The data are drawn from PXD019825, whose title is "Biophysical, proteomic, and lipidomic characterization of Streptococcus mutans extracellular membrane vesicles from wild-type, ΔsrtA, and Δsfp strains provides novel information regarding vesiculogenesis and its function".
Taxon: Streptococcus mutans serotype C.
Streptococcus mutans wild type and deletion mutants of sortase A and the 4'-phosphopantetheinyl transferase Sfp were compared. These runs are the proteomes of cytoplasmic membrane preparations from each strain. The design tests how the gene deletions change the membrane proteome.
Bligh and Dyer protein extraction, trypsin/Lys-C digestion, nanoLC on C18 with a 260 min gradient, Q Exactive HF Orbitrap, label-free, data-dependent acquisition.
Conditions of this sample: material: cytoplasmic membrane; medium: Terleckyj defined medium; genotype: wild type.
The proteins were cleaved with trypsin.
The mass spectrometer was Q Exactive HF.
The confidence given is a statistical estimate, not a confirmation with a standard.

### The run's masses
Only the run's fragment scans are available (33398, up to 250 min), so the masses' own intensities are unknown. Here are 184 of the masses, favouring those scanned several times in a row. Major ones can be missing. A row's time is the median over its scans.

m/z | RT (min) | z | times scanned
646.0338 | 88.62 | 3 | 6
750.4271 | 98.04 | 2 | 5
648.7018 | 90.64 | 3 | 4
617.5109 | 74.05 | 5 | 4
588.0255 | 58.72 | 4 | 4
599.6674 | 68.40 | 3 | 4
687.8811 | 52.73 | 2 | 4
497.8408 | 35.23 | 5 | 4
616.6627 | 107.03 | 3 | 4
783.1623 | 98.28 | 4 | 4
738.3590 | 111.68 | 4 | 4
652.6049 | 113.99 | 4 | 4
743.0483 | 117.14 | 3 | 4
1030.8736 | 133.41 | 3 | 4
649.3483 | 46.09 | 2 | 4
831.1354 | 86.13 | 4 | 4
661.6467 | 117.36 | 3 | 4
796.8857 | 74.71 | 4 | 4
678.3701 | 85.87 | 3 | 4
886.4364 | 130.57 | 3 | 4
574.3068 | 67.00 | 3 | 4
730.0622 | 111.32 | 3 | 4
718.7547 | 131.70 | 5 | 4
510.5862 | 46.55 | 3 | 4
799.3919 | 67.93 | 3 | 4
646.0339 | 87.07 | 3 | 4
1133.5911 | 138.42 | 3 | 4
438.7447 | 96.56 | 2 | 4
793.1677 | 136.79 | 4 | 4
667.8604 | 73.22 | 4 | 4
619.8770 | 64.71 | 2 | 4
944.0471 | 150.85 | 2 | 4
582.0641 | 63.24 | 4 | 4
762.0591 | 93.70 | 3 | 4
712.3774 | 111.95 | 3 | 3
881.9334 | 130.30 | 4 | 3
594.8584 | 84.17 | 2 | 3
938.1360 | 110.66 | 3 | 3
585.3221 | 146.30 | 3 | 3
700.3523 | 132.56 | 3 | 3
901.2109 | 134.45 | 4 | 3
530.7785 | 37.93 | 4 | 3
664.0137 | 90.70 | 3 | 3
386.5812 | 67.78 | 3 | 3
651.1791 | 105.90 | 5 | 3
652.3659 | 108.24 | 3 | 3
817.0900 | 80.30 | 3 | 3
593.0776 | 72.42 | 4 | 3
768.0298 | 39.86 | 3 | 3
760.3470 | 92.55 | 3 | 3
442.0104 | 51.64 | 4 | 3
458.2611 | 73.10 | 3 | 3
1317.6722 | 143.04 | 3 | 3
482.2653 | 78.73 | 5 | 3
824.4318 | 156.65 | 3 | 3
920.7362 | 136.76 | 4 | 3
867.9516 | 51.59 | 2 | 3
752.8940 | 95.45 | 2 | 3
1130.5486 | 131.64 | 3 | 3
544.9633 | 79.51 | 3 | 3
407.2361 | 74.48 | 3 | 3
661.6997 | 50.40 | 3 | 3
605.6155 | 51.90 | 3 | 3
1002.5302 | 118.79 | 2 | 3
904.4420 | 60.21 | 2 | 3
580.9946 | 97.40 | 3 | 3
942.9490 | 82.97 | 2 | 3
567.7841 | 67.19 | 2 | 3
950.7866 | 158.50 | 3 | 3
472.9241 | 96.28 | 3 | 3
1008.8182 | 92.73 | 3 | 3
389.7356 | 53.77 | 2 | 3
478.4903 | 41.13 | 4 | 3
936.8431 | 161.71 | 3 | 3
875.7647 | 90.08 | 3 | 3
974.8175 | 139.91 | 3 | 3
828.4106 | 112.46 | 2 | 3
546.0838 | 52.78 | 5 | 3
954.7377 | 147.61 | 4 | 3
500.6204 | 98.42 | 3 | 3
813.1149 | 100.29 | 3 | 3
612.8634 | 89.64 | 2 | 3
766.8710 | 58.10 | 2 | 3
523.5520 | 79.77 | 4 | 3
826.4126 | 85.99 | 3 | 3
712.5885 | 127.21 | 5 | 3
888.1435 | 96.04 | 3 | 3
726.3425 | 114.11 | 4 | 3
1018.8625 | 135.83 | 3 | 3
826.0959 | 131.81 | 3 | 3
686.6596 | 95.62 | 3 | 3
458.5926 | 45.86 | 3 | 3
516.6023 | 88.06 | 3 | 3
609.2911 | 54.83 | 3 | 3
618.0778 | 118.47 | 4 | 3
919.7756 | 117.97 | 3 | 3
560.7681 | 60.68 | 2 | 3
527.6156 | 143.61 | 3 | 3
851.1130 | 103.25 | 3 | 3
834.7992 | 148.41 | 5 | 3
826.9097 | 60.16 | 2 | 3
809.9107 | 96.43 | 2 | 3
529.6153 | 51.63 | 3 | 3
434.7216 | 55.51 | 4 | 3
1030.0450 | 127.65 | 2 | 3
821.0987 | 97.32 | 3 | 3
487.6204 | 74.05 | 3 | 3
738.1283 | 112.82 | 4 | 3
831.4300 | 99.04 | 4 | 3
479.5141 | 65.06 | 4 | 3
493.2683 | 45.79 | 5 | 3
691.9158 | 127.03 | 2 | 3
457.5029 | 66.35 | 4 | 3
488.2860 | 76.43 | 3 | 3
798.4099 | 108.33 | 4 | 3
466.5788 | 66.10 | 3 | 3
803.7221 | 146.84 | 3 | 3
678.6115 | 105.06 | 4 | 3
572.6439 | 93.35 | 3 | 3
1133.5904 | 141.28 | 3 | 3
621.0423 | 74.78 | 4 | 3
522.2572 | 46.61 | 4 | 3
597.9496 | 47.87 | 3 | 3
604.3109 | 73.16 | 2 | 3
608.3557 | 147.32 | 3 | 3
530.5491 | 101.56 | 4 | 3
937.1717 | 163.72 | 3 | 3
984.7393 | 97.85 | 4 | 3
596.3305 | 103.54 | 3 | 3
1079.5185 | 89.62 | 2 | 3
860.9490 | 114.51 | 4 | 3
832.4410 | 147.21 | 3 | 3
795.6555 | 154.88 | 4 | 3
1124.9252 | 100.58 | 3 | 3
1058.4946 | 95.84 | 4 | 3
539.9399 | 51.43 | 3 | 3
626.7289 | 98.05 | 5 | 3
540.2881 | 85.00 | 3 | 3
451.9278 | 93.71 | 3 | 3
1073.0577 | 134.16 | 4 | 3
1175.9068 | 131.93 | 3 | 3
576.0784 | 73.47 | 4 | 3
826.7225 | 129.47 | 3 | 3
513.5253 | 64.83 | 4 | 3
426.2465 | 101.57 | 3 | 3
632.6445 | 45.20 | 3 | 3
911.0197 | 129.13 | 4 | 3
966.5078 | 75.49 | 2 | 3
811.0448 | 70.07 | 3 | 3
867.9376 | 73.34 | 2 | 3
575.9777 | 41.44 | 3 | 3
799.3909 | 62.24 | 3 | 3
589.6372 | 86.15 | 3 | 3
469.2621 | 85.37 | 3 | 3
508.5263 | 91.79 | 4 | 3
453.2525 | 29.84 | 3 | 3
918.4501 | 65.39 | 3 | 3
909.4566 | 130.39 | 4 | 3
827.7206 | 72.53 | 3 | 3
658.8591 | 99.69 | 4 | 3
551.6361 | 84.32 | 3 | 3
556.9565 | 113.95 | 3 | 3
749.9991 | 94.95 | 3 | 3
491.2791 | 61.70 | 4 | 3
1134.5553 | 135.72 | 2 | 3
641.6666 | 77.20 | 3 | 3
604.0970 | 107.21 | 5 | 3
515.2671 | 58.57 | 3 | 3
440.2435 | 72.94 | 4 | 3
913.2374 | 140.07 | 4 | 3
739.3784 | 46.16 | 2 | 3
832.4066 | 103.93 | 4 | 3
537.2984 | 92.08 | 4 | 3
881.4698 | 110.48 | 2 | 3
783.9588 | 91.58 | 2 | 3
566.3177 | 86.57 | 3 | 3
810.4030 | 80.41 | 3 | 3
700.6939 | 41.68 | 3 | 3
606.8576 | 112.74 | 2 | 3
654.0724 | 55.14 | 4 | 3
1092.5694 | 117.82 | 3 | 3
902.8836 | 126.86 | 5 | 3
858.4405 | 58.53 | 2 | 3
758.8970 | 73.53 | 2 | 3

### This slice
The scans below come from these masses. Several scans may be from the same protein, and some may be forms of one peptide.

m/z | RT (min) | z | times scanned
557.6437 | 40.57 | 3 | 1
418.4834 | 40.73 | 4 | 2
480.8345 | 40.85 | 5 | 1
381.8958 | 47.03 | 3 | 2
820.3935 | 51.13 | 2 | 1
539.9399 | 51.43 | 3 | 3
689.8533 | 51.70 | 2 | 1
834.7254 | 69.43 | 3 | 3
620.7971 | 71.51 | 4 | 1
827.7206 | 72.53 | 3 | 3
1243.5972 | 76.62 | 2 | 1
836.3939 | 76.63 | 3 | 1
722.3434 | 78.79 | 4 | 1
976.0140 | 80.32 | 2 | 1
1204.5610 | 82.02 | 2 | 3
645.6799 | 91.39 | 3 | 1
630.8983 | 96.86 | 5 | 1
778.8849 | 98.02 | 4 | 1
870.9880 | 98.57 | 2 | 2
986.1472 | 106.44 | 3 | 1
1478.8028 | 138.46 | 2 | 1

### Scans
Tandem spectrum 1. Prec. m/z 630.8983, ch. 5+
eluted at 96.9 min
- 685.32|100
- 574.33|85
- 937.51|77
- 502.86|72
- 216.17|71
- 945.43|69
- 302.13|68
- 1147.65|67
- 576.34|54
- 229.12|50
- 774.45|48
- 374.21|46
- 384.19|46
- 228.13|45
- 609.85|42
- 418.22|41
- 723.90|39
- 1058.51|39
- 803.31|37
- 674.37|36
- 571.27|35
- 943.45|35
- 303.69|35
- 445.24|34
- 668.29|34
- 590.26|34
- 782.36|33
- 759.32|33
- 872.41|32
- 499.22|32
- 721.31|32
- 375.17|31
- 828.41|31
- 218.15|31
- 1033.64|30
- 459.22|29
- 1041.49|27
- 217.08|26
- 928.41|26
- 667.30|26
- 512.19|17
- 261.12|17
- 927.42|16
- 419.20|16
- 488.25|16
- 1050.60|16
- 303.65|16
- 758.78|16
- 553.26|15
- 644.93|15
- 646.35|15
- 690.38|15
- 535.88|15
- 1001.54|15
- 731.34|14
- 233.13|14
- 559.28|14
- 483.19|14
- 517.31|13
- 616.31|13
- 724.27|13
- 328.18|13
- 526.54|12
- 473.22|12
ID: RFDNGMIC(+57.02)ATENSAVVEAPIYKEWLAK with a calcium ion in place of two protons (+37.947 Da); the site is not settled (fairly high, 90%)
Annotated peaks: 218.15 y2, 517.31 y4, 646.35 y5, 774.45 y6, 937.51 y7, 1050.60 y8, 1147.65 y9, 574.33 y9^2+, 609.85 y10^2+, 674.37 y11^2+, 723.90 y12^2+, 419.20 b3, 590.26 b5, 721.31 b6, 724.27 b12^2+, 803.31 b14^2+, 758.78 b13-H2O^2+, 328.18 internal VVE, 374.21 internal PIY, 445.24 internal APIY

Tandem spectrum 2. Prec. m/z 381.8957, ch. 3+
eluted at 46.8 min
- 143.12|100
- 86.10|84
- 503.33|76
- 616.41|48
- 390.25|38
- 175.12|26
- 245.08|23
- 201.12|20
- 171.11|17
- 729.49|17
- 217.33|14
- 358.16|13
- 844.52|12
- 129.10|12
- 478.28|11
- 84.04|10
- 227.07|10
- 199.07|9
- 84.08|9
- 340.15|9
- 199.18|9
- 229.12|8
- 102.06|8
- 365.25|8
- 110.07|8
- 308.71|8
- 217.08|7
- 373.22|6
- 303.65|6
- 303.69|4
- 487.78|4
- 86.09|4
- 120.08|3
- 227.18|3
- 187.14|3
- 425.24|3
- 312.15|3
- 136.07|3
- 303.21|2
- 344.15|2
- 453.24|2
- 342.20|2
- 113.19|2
ID: AVEDLLLSKR (high, 99%)
Annotated peaks: 175.12 y1, 303.21 y2, 390.25 y3, 503.33 y4, 616.41 y5, 308.71 y5^2+, 729.49 y6, 365.25 y6^2+, 844.52 y7, 171.11 b2, 373.22 y3-NH3, 478.28 y8-H2O^2+, 143.12 a2, 199.18 internal LL-CO, 201.12 internal LS, 217.08 internal ED-CO, 227.07 internal ED-H2O, 227.18 internal LL, 229.12 internal VE, 245.08 internal ED, 340.15 internal EDL-H2O, 344.15 internal VED, 358.16 internal EDL, 84.04 Imm-E-H2O, 84.08 Imm-K-NH3, 86.10 Imm-L/I, 102.06 Imm-E

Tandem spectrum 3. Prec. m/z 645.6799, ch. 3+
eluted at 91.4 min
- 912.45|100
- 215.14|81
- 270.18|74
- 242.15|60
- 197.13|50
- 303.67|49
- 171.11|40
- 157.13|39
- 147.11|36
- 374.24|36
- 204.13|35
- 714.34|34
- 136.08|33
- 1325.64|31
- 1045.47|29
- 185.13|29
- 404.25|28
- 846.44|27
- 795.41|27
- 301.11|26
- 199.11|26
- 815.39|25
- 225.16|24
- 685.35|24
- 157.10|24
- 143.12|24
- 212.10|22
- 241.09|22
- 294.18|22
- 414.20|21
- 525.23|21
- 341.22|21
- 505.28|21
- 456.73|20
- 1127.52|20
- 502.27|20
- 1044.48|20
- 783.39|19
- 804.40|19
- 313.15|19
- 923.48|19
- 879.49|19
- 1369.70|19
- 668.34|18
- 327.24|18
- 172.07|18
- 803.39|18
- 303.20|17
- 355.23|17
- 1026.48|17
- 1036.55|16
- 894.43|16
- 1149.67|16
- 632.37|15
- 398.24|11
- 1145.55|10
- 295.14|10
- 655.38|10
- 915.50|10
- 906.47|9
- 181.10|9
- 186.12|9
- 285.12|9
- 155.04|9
ID: GVLAGIVPTTNPTSTTMFK (high, 99%)
Annotated peaks: 147.11 y1, 294.18 y2, 714.34 y6, 815.39 y7, 912.45 y8, 456.73 y8^2+, 1026.48 y9, 1325.64 y12, 157.10 b2, 270.18 b3, 341.22 b4, 398.24 b5, 894.43 y8-H2O, 242.15 internal LAG, 295.14 internal TNP-H2O, 313.15 internal TNP, 355.23 internal LAGI, 414.20 internal PTTN

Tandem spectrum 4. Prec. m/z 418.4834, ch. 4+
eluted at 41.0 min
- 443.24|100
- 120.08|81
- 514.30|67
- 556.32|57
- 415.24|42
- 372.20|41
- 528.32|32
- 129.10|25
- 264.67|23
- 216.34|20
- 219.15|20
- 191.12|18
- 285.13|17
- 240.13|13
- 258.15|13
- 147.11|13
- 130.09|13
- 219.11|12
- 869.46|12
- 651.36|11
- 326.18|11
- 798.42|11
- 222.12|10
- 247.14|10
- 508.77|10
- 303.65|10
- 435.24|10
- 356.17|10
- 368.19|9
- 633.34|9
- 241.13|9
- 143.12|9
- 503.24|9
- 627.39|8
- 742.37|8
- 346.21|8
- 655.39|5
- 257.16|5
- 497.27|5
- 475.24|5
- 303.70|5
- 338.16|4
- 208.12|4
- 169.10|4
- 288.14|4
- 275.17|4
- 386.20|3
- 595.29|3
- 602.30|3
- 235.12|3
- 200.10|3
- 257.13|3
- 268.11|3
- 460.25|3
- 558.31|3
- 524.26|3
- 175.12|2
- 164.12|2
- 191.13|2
ID: TRNAIVFAFHPAAQK (high, 99%)
Annotated peaks: 147.11 y1, 275.17 y2, 346.21 y3, 514.30 y5, 651.36 y6, 326.18 y6^2+, 798.42 y7, 869.46 y8, 435.24 y8^2+, 508.77 y9^2+, 558.31 y10^2+, 372.20 b3, 443.24 b4, 222.12 b4^2+, 556.32 b5, 655.39 b6, 129.10 y1-H2O, 130.09 y1-NH3, 257.16 y2-H2O, 497.27 y5-NH3, 241.13 b2-NH3, 415.24 a4, 528.32 a5, 627.39 a6, 169.10 internal PA, 191.12 internal FA-CO, 200.10 internal AQ, 219.11 internal FA, 219.15 internal VF-CO, 235.12 internal HP, 240.13 internal PAA, 247.14 internal VF, 285.13 internal FH, 356.17 internal AFH, 368.19 internal PAAQ, 503.24 internal FAFH, 120.08 Imm-F

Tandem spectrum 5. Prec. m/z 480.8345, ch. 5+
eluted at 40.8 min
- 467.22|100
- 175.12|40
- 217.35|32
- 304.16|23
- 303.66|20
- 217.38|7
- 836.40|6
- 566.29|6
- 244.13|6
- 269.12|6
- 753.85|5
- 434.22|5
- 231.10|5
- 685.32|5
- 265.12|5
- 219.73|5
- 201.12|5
ID: GVVEDKDTKNHFATEYVYER (fairly high, 90%)
Annotated peaks: 175.12 y1, 304.16 y2, 467.22 y3, 566.29 y4, 836.40 b15^2+, 231.10 internal TE, 244.13 internal DK

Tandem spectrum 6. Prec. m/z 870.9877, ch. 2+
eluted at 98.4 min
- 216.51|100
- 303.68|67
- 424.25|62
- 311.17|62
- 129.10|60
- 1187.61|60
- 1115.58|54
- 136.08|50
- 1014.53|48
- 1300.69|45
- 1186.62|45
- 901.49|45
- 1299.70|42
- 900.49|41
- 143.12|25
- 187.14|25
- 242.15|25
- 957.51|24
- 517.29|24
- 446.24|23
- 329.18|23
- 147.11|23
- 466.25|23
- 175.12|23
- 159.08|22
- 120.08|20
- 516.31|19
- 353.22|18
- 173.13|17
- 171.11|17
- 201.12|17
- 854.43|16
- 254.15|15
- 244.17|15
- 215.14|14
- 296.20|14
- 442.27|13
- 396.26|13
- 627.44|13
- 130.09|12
ID: GIASILATGGPGMVNAALK (high, 99%)
Annotated peaks: 147.11 y1, 516.31 y5, 900.49 y9, 957.51 y10, 1014.53 y11, 1115.58 y12, 1186.62 y13, 1299.70 y14, 171.11 b2, 242.15 b3, 329.18 b4, 442.27 b5, 129.10 y1-H2O, 130.09 y1-NH3, 311.17 b4-H2O, 424.25 b5-H2O, 143.12 a2, 159.08 internal AS, 173.13 internal SI-CO, 201.12 internal SI, 901.49 y9 iso1, 1187.61 y13 iso1

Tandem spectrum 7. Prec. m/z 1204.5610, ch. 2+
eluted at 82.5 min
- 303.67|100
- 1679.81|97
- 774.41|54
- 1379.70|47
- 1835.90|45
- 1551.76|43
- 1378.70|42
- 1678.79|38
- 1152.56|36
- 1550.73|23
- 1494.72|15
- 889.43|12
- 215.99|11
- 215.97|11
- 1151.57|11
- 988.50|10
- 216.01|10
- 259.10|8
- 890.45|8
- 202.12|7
ID: SGNPSMGVGAGN(+0.98)GAVYVDATANLER (low, 40%)
Annotated peaks: 774.41 y7, 889.43 y8, 988.50 y9, 1151.57 y10, 1378.70 y13, 1550.73 y15, 1678.79 y17, 259.10 b3, 1379.70 y13 iso1

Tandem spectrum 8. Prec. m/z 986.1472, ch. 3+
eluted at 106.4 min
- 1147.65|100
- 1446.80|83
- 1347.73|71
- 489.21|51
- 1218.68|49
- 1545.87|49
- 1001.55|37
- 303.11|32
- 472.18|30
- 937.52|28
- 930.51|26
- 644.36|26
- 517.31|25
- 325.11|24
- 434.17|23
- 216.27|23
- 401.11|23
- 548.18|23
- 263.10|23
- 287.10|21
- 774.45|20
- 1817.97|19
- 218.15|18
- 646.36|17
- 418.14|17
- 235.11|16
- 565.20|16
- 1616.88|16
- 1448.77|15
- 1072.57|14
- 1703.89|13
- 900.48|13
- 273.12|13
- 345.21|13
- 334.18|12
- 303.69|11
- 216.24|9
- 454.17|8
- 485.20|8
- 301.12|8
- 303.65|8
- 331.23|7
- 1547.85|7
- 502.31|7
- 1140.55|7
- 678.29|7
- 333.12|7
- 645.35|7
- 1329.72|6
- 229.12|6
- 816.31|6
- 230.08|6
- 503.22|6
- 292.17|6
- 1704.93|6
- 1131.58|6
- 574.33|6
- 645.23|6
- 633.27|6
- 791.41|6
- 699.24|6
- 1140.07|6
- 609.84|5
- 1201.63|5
Relative to scan 1, the neutral mass is about 194.04 Da lighter. The peaks in common include scan 1's y2, y4, y5, y6, y7, y9, y9^2+ and y10^2+.
ID: FDNGMIC(+57.02)ATENSAVVEAPIYKEWLAK (high, 99%)
Annotated peaks: 218.15 y2, 331.23 y3, 517.31 y4, 646.36 y5, 774.45 y6, 937.52 y7, 1147.65 y9, 574.33 y9^2+, 1218.68 y10, 609.84 y10^2+, 1347.73 y11, 1446.80 y12, 1545.87 y13, 1616.88 y14, 1817.97 y16, 1140.07 y20^2+, 263.10 b2, 434.17 b4, 565.20 b5, 678.29 b6, 1329.72 y11-H2O, 900.48 y16-H2O^2+, 548.18 b5-NH3, 235.11 a2, 229.12 internal VE, 230.08 internal DN, 287.10 internal DNG, 292.17 internal YK, 303.11 internal NGM, 333.12 internal C(+57.02)AT, 418.14 internal DNGM

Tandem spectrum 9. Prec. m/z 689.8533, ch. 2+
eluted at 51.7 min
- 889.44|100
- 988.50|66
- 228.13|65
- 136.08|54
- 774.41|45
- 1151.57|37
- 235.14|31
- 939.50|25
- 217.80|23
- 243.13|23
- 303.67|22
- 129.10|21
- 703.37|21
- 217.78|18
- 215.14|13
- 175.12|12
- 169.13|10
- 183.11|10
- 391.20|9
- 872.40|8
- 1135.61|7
ID: GAVYVDATANLER (high, 99%)
Annotated peaks: 175.12 y1, 703.37 y6, 774.41 y7, 889.44 y8, 988.50 y9, 1151.57 y10, 228.13 b3, 391.20 b4, 215.14 internal LE-CO, 243.13 internal LE, 136.08 Imm-Y

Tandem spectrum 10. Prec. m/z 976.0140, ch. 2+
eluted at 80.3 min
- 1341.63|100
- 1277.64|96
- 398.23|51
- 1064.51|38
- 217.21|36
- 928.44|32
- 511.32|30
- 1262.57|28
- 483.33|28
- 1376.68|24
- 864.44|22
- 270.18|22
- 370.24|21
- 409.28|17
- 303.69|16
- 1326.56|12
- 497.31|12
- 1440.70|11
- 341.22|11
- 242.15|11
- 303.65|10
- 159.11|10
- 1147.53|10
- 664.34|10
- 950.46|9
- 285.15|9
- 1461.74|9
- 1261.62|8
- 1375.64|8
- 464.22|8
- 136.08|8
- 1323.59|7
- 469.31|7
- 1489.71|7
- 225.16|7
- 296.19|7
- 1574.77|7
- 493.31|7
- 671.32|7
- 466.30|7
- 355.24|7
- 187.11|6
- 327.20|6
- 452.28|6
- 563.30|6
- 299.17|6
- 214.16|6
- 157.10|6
Relative to scan 3, this peptide measures about 16.00 Da heavier. The peaks in common include that scan's b2, b3, b4 and b5. Shifted by that mass: scan 3's y8 to 928.44, y12 to 1341.63.
ID: GVLAGIVPTTNPTSTTM(+15.99)FK (fairly high, 90%)
Annotated peaks: 928.44 y8, 1341.63 y12, 671.32 y12^2+, 1440.70 y13, 157.10 b2, 270.18 b3, 341.22 b4, 398.23 b5, 511.32 b6, 864.44 y8-CH4SO, 1277.64 y12-CH4SO, 493.31 b6-H2O, 370.24 a5, 483.33 a6, 242.15 internal LAG

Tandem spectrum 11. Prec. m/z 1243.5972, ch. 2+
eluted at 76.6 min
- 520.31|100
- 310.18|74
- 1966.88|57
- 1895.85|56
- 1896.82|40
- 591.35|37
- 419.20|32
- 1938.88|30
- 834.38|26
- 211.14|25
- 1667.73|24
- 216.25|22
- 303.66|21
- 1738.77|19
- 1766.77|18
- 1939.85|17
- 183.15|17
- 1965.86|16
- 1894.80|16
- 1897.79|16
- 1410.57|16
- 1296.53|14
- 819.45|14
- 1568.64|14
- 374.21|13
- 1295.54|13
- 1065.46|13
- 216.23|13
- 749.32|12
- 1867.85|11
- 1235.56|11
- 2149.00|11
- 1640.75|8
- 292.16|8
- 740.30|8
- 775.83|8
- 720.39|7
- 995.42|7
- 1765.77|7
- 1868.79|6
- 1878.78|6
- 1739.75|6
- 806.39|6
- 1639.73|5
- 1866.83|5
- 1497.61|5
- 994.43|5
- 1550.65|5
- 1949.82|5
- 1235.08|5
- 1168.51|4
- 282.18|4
ID: RFDNGMIC(+57.02)ATEN(+0.98)SAVVEAPIYK (fairly high, 85%)
Annotated peaks: 310.18 y2, 520.31 y4, 591.35 y5, 720.39 y6, 819.45 y7, 419.20 b3, 834.38 b7, 994.43 b8, 1065.46 b9, 1295.54 b11, 1410.57 b12, 1497.61 b13, 749.32 b13^2+, 1568.64 b14, 1667.73 b15, 1766.77 b16, 1895.85 b17, 1966.88 b18, 292.16 y2-H2O, 740.30 b13-H2O^2+, 1550.65 b14-H2O, 775.83 b14-H2O^2+, 1878.78 b17-NH3, 1949.82 b18-NH3, 806.39 a7, 1738.77 a16, 1235.08 parent-NH3^2+, 183.15 internal PI-CO, 211.14 internal PI, 374.21 internal PIY

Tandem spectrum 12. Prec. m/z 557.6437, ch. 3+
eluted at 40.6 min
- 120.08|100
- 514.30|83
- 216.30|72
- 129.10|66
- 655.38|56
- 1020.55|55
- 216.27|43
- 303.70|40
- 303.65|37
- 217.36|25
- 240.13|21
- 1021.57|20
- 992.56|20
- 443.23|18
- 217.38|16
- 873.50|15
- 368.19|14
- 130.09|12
The same neutral mass as scan 4, in a different charge state and at about the same time. Shared peaks include scan 4's b4, b6 and y5.
ID: TRNAIVFAFHPAAQK (fairly high, 90%)
Annotated peaks: 514.30 y5, 443.23 b4, 655.38 b6, 1020.55 b9, 129.10 y1-H2O, 130.09 y1-NH3, 992.56 a9, 240.13 internal PAA, 120.08 Imm-F

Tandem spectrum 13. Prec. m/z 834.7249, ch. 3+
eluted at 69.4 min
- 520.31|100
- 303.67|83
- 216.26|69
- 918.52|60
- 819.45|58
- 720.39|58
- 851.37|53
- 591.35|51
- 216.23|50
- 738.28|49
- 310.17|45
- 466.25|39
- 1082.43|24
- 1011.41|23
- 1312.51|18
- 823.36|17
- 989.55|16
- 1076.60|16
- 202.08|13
Relative to scan 11, the neutral mass is about 15.97 Da heavier. Shared peaks include that scan's y2, y4, y5, y6 and y7.
ID: RFDN(+0.98)GM(+15.99)IC(+57.02)ATENSAVVEAPIYK (fairly high, 95%)
Annotated peaks: 310.17 y2, 520.31 y4, 591.35 y5, 720.39 y6, 819.45 y7, 918.52 y8, 989.55 y9, 1076.60 y10, 738.28 b6, 851.37 b7, 1011.41 b8, 1082.43 b9, 1312.51 b11, 202.08 internal NS

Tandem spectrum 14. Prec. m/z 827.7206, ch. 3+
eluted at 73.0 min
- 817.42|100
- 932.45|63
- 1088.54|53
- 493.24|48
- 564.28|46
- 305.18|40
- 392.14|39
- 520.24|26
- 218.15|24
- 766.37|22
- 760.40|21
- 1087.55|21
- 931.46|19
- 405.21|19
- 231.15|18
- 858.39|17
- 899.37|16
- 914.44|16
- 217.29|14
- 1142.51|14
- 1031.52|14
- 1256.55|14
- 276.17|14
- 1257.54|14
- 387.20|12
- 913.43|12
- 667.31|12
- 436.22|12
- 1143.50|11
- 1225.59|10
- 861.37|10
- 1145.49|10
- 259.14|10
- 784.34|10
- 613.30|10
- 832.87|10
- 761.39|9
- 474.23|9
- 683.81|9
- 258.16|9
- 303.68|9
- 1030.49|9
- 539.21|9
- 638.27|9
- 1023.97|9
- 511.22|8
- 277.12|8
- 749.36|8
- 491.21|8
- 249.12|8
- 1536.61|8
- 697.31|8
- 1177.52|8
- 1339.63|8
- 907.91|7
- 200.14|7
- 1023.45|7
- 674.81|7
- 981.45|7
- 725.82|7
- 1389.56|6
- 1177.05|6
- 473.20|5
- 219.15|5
ID: KFEDFVFNDNHGVN(+0.98)GPVAGMSAK (high, 98%)
Annotated peaks: 218.15 y2, 305.18 y3, 436.22 y4, 493.24 y5, 564.28 y6, 760.40 y8, 817.42 y9, 932.45 y10, 1031.52 y11, 1088.54 y12, 1225.59 y13, 613.30 y13^2+, 1339.63 y14, 858.39 y17^2+, 907.91 y18^2+, 981.45 y19^2+, 276.17 b2, 405.21 b3, 520.24 b4, 667.31 b5, 766.37 b6, 913.43 b7, 1142.51 b9, 1256.55 b10, 697.31 b11^2+, 725.82 b12^2+, 832.87 b14^2+, 861.37 b15^2+, 200.14 y2-H2O, 914.44 y10-H2O, 258.16 b2-H2O, 259.14 b2-NH3, 387.20 b3-H2O, 749.36 b6-NH3, 249.12 internal FE-CO, 277.12 internal FE, 392.14 internal FED, 491.21 internal EDFV

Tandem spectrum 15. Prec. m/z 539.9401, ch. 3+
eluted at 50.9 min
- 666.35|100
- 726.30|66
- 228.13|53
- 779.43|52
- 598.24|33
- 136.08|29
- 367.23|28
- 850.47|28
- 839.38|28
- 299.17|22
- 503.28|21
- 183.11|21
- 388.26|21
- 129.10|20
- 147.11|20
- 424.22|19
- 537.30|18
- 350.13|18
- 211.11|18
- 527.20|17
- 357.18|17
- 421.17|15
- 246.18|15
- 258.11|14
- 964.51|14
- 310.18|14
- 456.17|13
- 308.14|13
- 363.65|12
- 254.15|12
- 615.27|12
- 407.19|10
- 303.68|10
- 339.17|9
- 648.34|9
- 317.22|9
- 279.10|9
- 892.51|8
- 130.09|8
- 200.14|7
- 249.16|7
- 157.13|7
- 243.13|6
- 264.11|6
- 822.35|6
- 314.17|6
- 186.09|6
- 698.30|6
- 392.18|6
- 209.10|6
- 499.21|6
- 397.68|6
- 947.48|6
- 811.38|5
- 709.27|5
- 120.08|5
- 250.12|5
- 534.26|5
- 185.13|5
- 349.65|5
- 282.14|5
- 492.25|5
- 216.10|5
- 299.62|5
ID: C(+57.02)SAHAAQILYDAAVK (high, 99%)
Annotated peaks: 147.11 y1, 246.18 y2, 317.22 y3, 388.26 y4, 503.28 y5, 666.35 y6, 779.43 y7, 892.51 y8, 456.17 b4, 527.20 b5, 264.11 b5^2+, 598.24 b6, 299.62 b6^2+, 726.30 b7, 363.65 b7^2+, 839.38 b8, 129.10 y1-H2O, 130.09 y1-NH3, 648.34 y6-H2O, 537.30 y10-H2O^2+, 709.27 b7-NH3, 822.35 b8-NH3, 499.21 a5, 698.30 a7, 811.38 a8, 209.10 internal AH, 258.11 internal DAA, 279.10 internal YD, 350.13 internal YDA, 357.18 internal DAAV, 392.18 internal LYD, 421.17 internal YDAA, 136.08 Imm-Y

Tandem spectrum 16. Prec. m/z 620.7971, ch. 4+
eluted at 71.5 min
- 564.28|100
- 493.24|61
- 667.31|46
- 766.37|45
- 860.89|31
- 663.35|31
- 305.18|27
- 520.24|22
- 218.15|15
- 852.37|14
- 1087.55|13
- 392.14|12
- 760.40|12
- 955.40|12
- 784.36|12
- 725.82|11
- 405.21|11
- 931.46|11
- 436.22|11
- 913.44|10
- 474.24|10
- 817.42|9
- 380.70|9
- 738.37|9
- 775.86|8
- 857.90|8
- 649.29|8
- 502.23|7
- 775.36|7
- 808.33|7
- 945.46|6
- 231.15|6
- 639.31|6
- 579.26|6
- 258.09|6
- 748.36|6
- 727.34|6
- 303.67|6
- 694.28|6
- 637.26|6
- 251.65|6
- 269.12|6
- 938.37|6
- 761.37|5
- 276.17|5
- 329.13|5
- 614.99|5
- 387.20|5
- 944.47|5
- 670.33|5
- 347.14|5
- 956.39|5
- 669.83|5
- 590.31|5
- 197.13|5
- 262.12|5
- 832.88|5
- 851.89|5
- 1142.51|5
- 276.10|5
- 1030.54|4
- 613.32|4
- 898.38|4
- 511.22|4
Relative to scan 14, the neutral mass is about 0.98 Da lighter. Recurring here: that scan's b12^2+, y2, y3, y4, y5, y6, y8 and y9. Shifted by that mass, divided by the ion's charge: scan 14's b15^2+ to 860.89, y10 to 931.46, y11 to 1030.54, y12 to 1087.55, y17^2+ to 857.90.
ID: KFEDFVFNDNHGVNGPVAGMSAK (high, 99%)
Annotated peaks: 218.15 y2, 305.18 y3, 436.22 y4, 493.24 y5, 564.28 y6, 663.35 y7, 760.40 y8, 380.70 y8^2+, 817.42 y9, 931.46 y10, 1030.54 y11, 1087.55 y12, 669.83 y14^2+, 727.34 y15^2+, 857.90 y17^2+, 276.17 b2, 405.21 b3, 520.24 b4, 667.31 b5, 766.37 b6, 913.44 b7, 1142.51 b9, 725.82 b12^2+, 860.89 b15^2+, 775.86 y16-NH3^2+, 387.20 b3-H2O, 502.23 b4-H2O, 649.29 b5-H2O, 748.36 b6-H2O, 852.37 b15-NH3^2+, 639.31 a5, 197.13 internal PV, 258.09 internal GMS-H2O, 262.12 internal FN, 269.12 internal NGP, 276.10 internal GMS, 347.14 internal AGMS, 392.14 internal FED, 670.33 y14^2+ iso1

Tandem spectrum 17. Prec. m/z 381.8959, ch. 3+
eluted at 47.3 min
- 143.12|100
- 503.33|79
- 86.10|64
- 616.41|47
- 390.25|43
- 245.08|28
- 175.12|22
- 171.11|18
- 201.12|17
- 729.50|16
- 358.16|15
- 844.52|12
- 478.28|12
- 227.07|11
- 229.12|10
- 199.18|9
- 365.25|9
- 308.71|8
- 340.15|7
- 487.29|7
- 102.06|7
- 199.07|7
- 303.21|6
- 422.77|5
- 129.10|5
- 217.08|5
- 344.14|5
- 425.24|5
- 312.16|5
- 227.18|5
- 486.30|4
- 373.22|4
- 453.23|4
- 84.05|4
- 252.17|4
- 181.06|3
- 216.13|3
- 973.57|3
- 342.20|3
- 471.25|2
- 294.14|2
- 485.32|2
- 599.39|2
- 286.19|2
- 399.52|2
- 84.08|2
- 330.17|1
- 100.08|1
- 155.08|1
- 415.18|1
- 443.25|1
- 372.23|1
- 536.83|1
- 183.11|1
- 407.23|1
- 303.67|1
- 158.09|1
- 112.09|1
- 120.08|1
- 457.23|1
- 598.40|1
The same precursor as scan 2. The peaks in common include that scan's y2, y3, y4, y5, y5^2+, y6, y6^2+ and y7.
ID: AVEDLLLSKR (high, 99%)
Annotated peaks: 175.12 y1, 303.21 y2, 390.25 y3, 503.33 y4, 252.17 y4^2+, 616.41 y5, 308.71 y5^2+, 729.50 y6, 365.25 y6^2+, 844.52 y7, 422.77 y7^2+, 973.57 y8, 487.29 y8^2+, 536.83 y9^2+, 171.11 b2, 415.18 b4, 158.09 y1-NH3, 286.19 y2-NH3, 372.23 y3-H2O, 373.22 y3-NH3, 485.32 y4-H2O, 486.30 y4-NH3, 598.40 y5-H2O, 599.39 y5-NH3, 478.28 y8-H2O^2+, 143.12 a2, 183.11 internal LS-H2O, 199.18 internal LL-CO, 201.12 internal LS, 216.13 internal SK, 217.08 internal ED-CO, 227.07 internal ED-H2O, 227.18 internal LL, 229.12 internal VE, 245.08 internal ED, 340.15 internal EDL-H2O, 342.20 internal DLL, 344.14 internal VED, 358.16 internal EDL, 457.23 internal VEDL, 471.25 internal EDLL, 84.05 Imm-E-H2O, 84.08 Imm-K-NH3, 86.10 Imm-L/I, 102.06 Imm-E, 112.09 Imm-R-NH3

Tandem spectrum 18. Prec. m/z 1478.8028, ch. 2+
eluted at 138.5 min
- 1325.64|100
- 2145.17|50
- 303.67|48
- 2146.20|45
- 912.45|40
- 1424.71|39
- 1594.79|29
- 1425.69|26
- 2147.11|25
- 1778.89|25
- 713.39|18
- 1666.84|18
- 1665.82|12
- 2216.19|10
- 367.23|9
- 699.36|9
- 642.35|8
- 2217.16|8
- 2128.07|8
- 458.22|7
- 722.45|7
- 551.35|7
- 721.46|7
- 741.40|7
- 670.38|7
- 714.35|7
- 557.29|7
Against scan 3, the neutral mass is about 1021.57 Da heavier. Recurring here: scan 3's y6, y8 and y12.
ID: VAGSIEIAAPLGVLAGIVPTTNPTSTTMFK (fairly high, 90%)
Annotated peaks: 714.35 y6, 912.45 y8, 1325.64 y12, 1424.71 y13, 1594.79 y15, 1665.82 y16, 2145.17 y21, 2216.19 y22, 557.29 b6, 670.38 b7, 741.40 b8, 367.23 internal PLGV, 551.35 internal PLGVLA

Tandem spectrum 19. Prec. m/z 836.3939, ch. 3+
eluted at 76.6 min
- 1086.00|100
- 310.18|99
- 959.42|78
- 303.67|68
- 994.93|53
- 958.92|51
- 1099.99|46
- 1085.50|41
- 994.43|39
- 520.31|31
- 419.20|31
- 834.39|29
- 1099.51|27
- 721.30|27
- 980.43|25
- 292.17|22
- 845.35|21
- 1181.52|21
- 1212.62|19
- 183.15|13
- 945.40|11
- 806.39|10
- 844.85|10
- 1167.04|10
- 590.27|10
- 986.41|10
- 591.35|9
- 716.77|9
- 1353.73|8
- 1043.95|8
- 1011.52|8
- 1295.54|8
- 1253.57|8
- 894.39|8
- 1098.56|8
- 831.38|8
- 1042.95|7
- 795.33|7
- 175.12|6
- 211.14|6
ID: no reliable match

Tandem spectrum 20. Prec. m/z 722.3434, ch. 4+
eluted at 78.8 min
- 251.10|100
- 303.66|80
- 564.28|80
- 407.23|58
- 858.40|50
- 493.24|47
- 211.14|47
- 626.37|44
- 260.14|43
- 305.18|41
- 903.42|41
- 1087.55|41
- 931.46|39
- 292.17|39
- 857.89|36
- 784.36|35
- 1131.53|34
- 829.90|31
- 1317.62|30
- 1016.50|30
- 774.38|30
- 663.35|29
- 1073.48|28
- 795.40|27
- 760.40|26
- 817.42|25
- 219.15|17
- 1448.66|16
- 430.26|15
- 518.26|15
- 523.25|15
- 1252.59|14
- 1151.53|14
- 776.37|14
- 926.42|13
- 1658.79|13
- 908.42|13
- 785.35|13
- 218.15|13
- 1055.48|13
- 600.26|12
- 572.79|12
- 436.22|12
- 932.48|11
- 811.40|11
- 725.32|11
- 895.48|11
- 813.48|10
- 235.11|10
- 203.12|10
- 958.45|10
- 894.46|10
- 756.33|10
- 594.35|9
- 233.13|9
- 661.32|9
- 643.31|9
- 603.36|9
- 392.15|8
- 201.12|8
Relative to scan 16, this peptide measures about 406.19 Da heavier. Recurring here: that scan's y5, y6, y7, y8, y9, y10, y12 and y17^2+. Shifted by that mass: scan 16's b3 to 811.40 (b6 here), b4 to 926.42 (b7 here), b5 to 1073.48 (b8 here).
ID: DYKKFEDFVFNDNHGVNGPVAGMSAK (high, 99%)
Annotated peaks: 218.15 y2, 305.18 y3, 436.22 y4, 493.24 y5, 564.28 y6, 663.35 y7, 760.40 y8, 817.42 y9, 931.46 y10, 1087.55 y12, 784.36 y16^2+, 523.25 y16^3+, 857.89 y17^2+, 811.40 b6, 926.42 b7, 1073.48 b8, 201.12 y2-NH3, 661.32 y14-NH3^2+, 518.26 b4-NH3, 908.42 b7-H2O, 1055.48 b8-H2O, 251.10 a2, 292.17 internal YK, 392.15 internal FED, 858.40 y17^2+ iso1

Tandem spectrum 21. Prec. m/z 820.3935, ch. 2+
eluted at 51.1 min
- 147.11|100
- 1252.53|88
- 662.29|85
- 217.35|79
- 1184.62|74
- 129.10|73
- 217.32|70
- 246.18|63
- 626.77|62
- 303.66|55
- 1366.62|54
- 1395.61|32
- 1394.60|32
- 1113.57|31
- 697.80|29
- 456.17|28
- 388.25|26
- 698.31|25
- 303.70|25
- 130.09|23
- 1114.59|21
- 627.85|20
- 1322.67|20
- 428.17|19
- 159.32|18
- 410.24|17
ID: C(+57.02)SAHAAQILYDAAVK and a sodium ion in place of a proton (+21.982 Da), position not fixed by the fragments (low, 40%)
Annotated peaks: 147.11 y1, 246.18 y2, 388.25 y4, 1113.57 y10, 1184.62 y11, 456.17 b4, 1252.53 b11, 626.77 b11^2+, 662.29 b12^2+, 1394.60 b13, 697.80 b13^2+, 129.10 y1-H2O, 130.09 y1-NH3, 428.17 a4, 1366.62 a13, 1395.61 b13 iso1

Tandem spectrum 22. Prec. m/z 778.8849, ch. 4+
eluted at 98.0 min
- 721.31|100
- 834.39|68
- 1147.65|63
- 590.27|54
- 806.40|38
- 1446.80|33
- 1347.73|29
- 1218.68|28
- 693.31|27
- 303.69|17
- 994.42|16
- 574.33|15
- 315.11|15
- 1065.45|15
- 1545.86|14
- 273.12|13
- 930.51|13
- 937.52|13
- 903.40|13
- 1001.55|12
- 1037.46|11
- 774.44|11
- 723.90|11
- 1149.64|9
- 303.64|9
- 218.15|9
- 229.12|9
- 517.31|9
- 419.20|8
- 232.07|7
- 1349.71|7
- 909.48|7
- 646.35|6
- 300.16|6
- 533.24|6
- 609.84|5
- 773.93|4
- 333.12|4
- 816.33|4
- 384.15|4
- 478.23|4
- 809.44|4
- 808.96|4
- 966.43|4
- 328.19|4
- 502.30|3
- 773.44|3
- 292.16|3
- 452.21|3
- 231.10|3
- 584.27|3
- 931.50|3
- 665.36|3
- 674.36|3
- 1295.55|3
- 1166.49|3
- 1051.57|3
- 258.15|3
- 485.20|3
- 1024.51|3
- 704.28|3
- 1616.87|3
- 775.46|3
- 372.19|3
Compared with scan 1, this peptide measures about 37.94 Da lighter. The peaks in common include scan 1's y5, y6, y7, y9, y9^2+, y10^2+, y11^2+ and y12^2+.
ID: RFDNGMIC(+57.02)ATENSAVVEAPIYKEWLAK (high, 99%)
Annotated peaks: 218.15 y2, 517.31 y4, 646.35 y5, 774.44 y6, 937.52 y7, 1147.65 y9, 574.33 y9^2+, 1218.68 y10, 609.84 y10^2+, 1347.73 y11, 674.36 y11^2+, 1446.80 y12, 723.90 y12^2+, 1545.86 y13, 773.44 y13^2+, 808.96 y14^2+, 909.48 y16^2+, 419.20 b3, 533.24 b4, 590.27 b5, 721.31 b6, 834.39 b7, 994.42 b8, 1065.45 b9, 1166.49 b10, 1295.55 b11, 665.36 y11-H2O^2+, 704.28 b6-NH3, 693.31 a6, 806.40 a7, 966.43 a8, 1037.46 a9, 229.12 internal VE, 231.10 internal TE, 232.07 internal C(+57.02)A, 258.15 internal KE, 273.12 internal NSA, 292.16 internal YK, 300.16 internal VEA, 315.11 internal C(+57.02)AT-H2O, 328.19 internal VVE, 333.12 internal C(+57.02)AT, 372.19 internal NSAV, 502.30 internal PIYK

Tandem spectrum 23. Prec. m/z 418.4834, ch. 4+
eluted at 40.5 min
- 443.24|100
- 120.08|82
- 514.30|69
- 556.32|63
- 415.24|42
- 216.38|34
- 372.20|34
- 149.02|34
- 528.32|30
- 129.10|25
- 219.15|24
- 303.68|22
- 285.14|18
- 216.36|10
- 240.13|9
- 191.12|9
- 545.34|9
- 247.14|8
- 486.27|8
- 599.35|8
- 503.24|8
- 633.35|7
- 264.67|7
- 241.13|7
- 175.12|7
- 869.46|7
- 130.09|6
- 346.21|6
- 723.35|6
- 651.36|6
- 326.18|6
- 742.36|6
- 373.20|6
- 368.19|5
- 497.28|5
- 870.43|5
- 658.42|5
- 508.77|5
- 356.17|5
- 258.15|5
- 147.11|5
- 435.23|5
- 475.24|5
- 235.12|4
The same precursor as scan 4. Shared peaks include that scan's y1, y3, y5, y6, y6^2+, y8, y8^2+ and y9^2+.
ID: TRNAIVFAFHPAAQK (high, 99%)
Annotated peaks: 147.11 y1, 346.21 y3, 514.30 y5, 651.36 y6, 326.18 y6^2+, 869.46 y8, 435.23 y8^2+, 508.77 y9^2+, 372.20 b3, 443.24 b4, 556.32 b5, 129.10 y1-H2O, 130.09 y1-NH3, 241.13 b2-NH3, 415.24 a4, 528.32 a5, 219.15 internal VF-CO, 235.12 internal HP, 240.13 internal PAA, 247.14 internal VF, 285.14 internal FH, 356.17 internal AFH, 368.19 internal PAAQ, 503.24 internal FAFH, 120.08 Imm-F

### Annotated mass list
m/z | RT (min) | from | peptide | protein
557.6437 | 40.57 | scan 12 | TRNAIVFAFHPAAQK | adhE
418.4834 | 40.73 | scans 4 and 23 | TRNAIVFAFHPAAQK | adhE
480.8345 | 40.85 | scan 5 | GVVEDKDTKNHFATEYVYER | adhE
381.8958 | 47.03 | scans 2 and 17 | AVEDLLLSKR | adhE
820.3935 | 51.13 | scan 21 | C(+57.02)SAHAAQILYDAAVK plus a sodium ion in place of a proton (+21.982 Da), site not determined (only a guess) | adhE, if the peptide is right
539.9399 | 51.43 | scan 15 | C(+57.02)SAHAAQILYDAAVK | adhE
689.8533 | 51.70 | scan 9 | GAVYVDATANLER | adhE
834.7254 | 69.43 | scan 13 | RFDN(+0.98)GM(+15.99)IC(+57.02)ATENSAVVEAPIYK | adhE
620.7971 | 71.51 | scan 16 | KFEDFVFNDNHGVNGPVAGMSAK | adhE
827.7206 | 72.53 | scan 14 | KFEDFVFNDNHGVN(+0.98)GPVAGMSAK | adhE
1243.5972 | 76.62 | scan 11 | RFDNGMIC(+57.02)ATEN(+0.98)SAVVEAPIYK | adhE
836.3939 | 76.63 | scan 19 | unassigned | -
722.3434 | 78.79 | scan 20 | DYKKFEDFVFNDNHGVNGPVAGMSAK | adhE
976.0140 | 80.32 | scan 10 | GVLAGIVPTTNPTSTTM(+15.99)FK | adhE
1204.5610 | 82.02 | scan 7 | SGNPSMGVGAGN(+0.98)GAVYVDATANLER (only a guess) | adhE, if the peptide is right
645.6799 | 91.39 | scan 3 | GVLAGIVPTTNPTSTTMFK | adhE
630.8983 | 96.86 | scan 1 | RFDNGMIC(+57.02)ATENSAVVEAPIYKEWLAK, carrying a calcium ion in place of two protons (+37.947 Da) at an undetermined site | adhE
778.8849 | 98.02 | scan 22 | RFDNGMIC(+57.02)ATENSAVVEAPIYKEWLAK | adhE
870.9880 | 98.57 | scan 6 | GIASILATGGPGMVNAALK | adhE
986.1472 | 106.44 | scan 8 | FDNGMIC(+57.02)ATENSAVVEAPIYKEWLAK | adhE
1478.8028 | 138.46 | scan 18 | VAGSIEIAAPLGVLAGIVPTTNPTSTTMFK | adhE

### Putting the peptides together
- Scans 1, 2, 3, 4, 5, 6, 8, 9, 10, 11, 12, 13, 14, 15, 16, 17, 18, 20, 22 and 23: 13 peptides of Aldehyde-alcohol dehydrogenase (adhE, A0AAX1K2M4). These scans cover residues 71-90, 105-134, 141-170, 197-215, 228-276 and 289-314 of its 889 residues. Scans 7 and 21 may belong here too.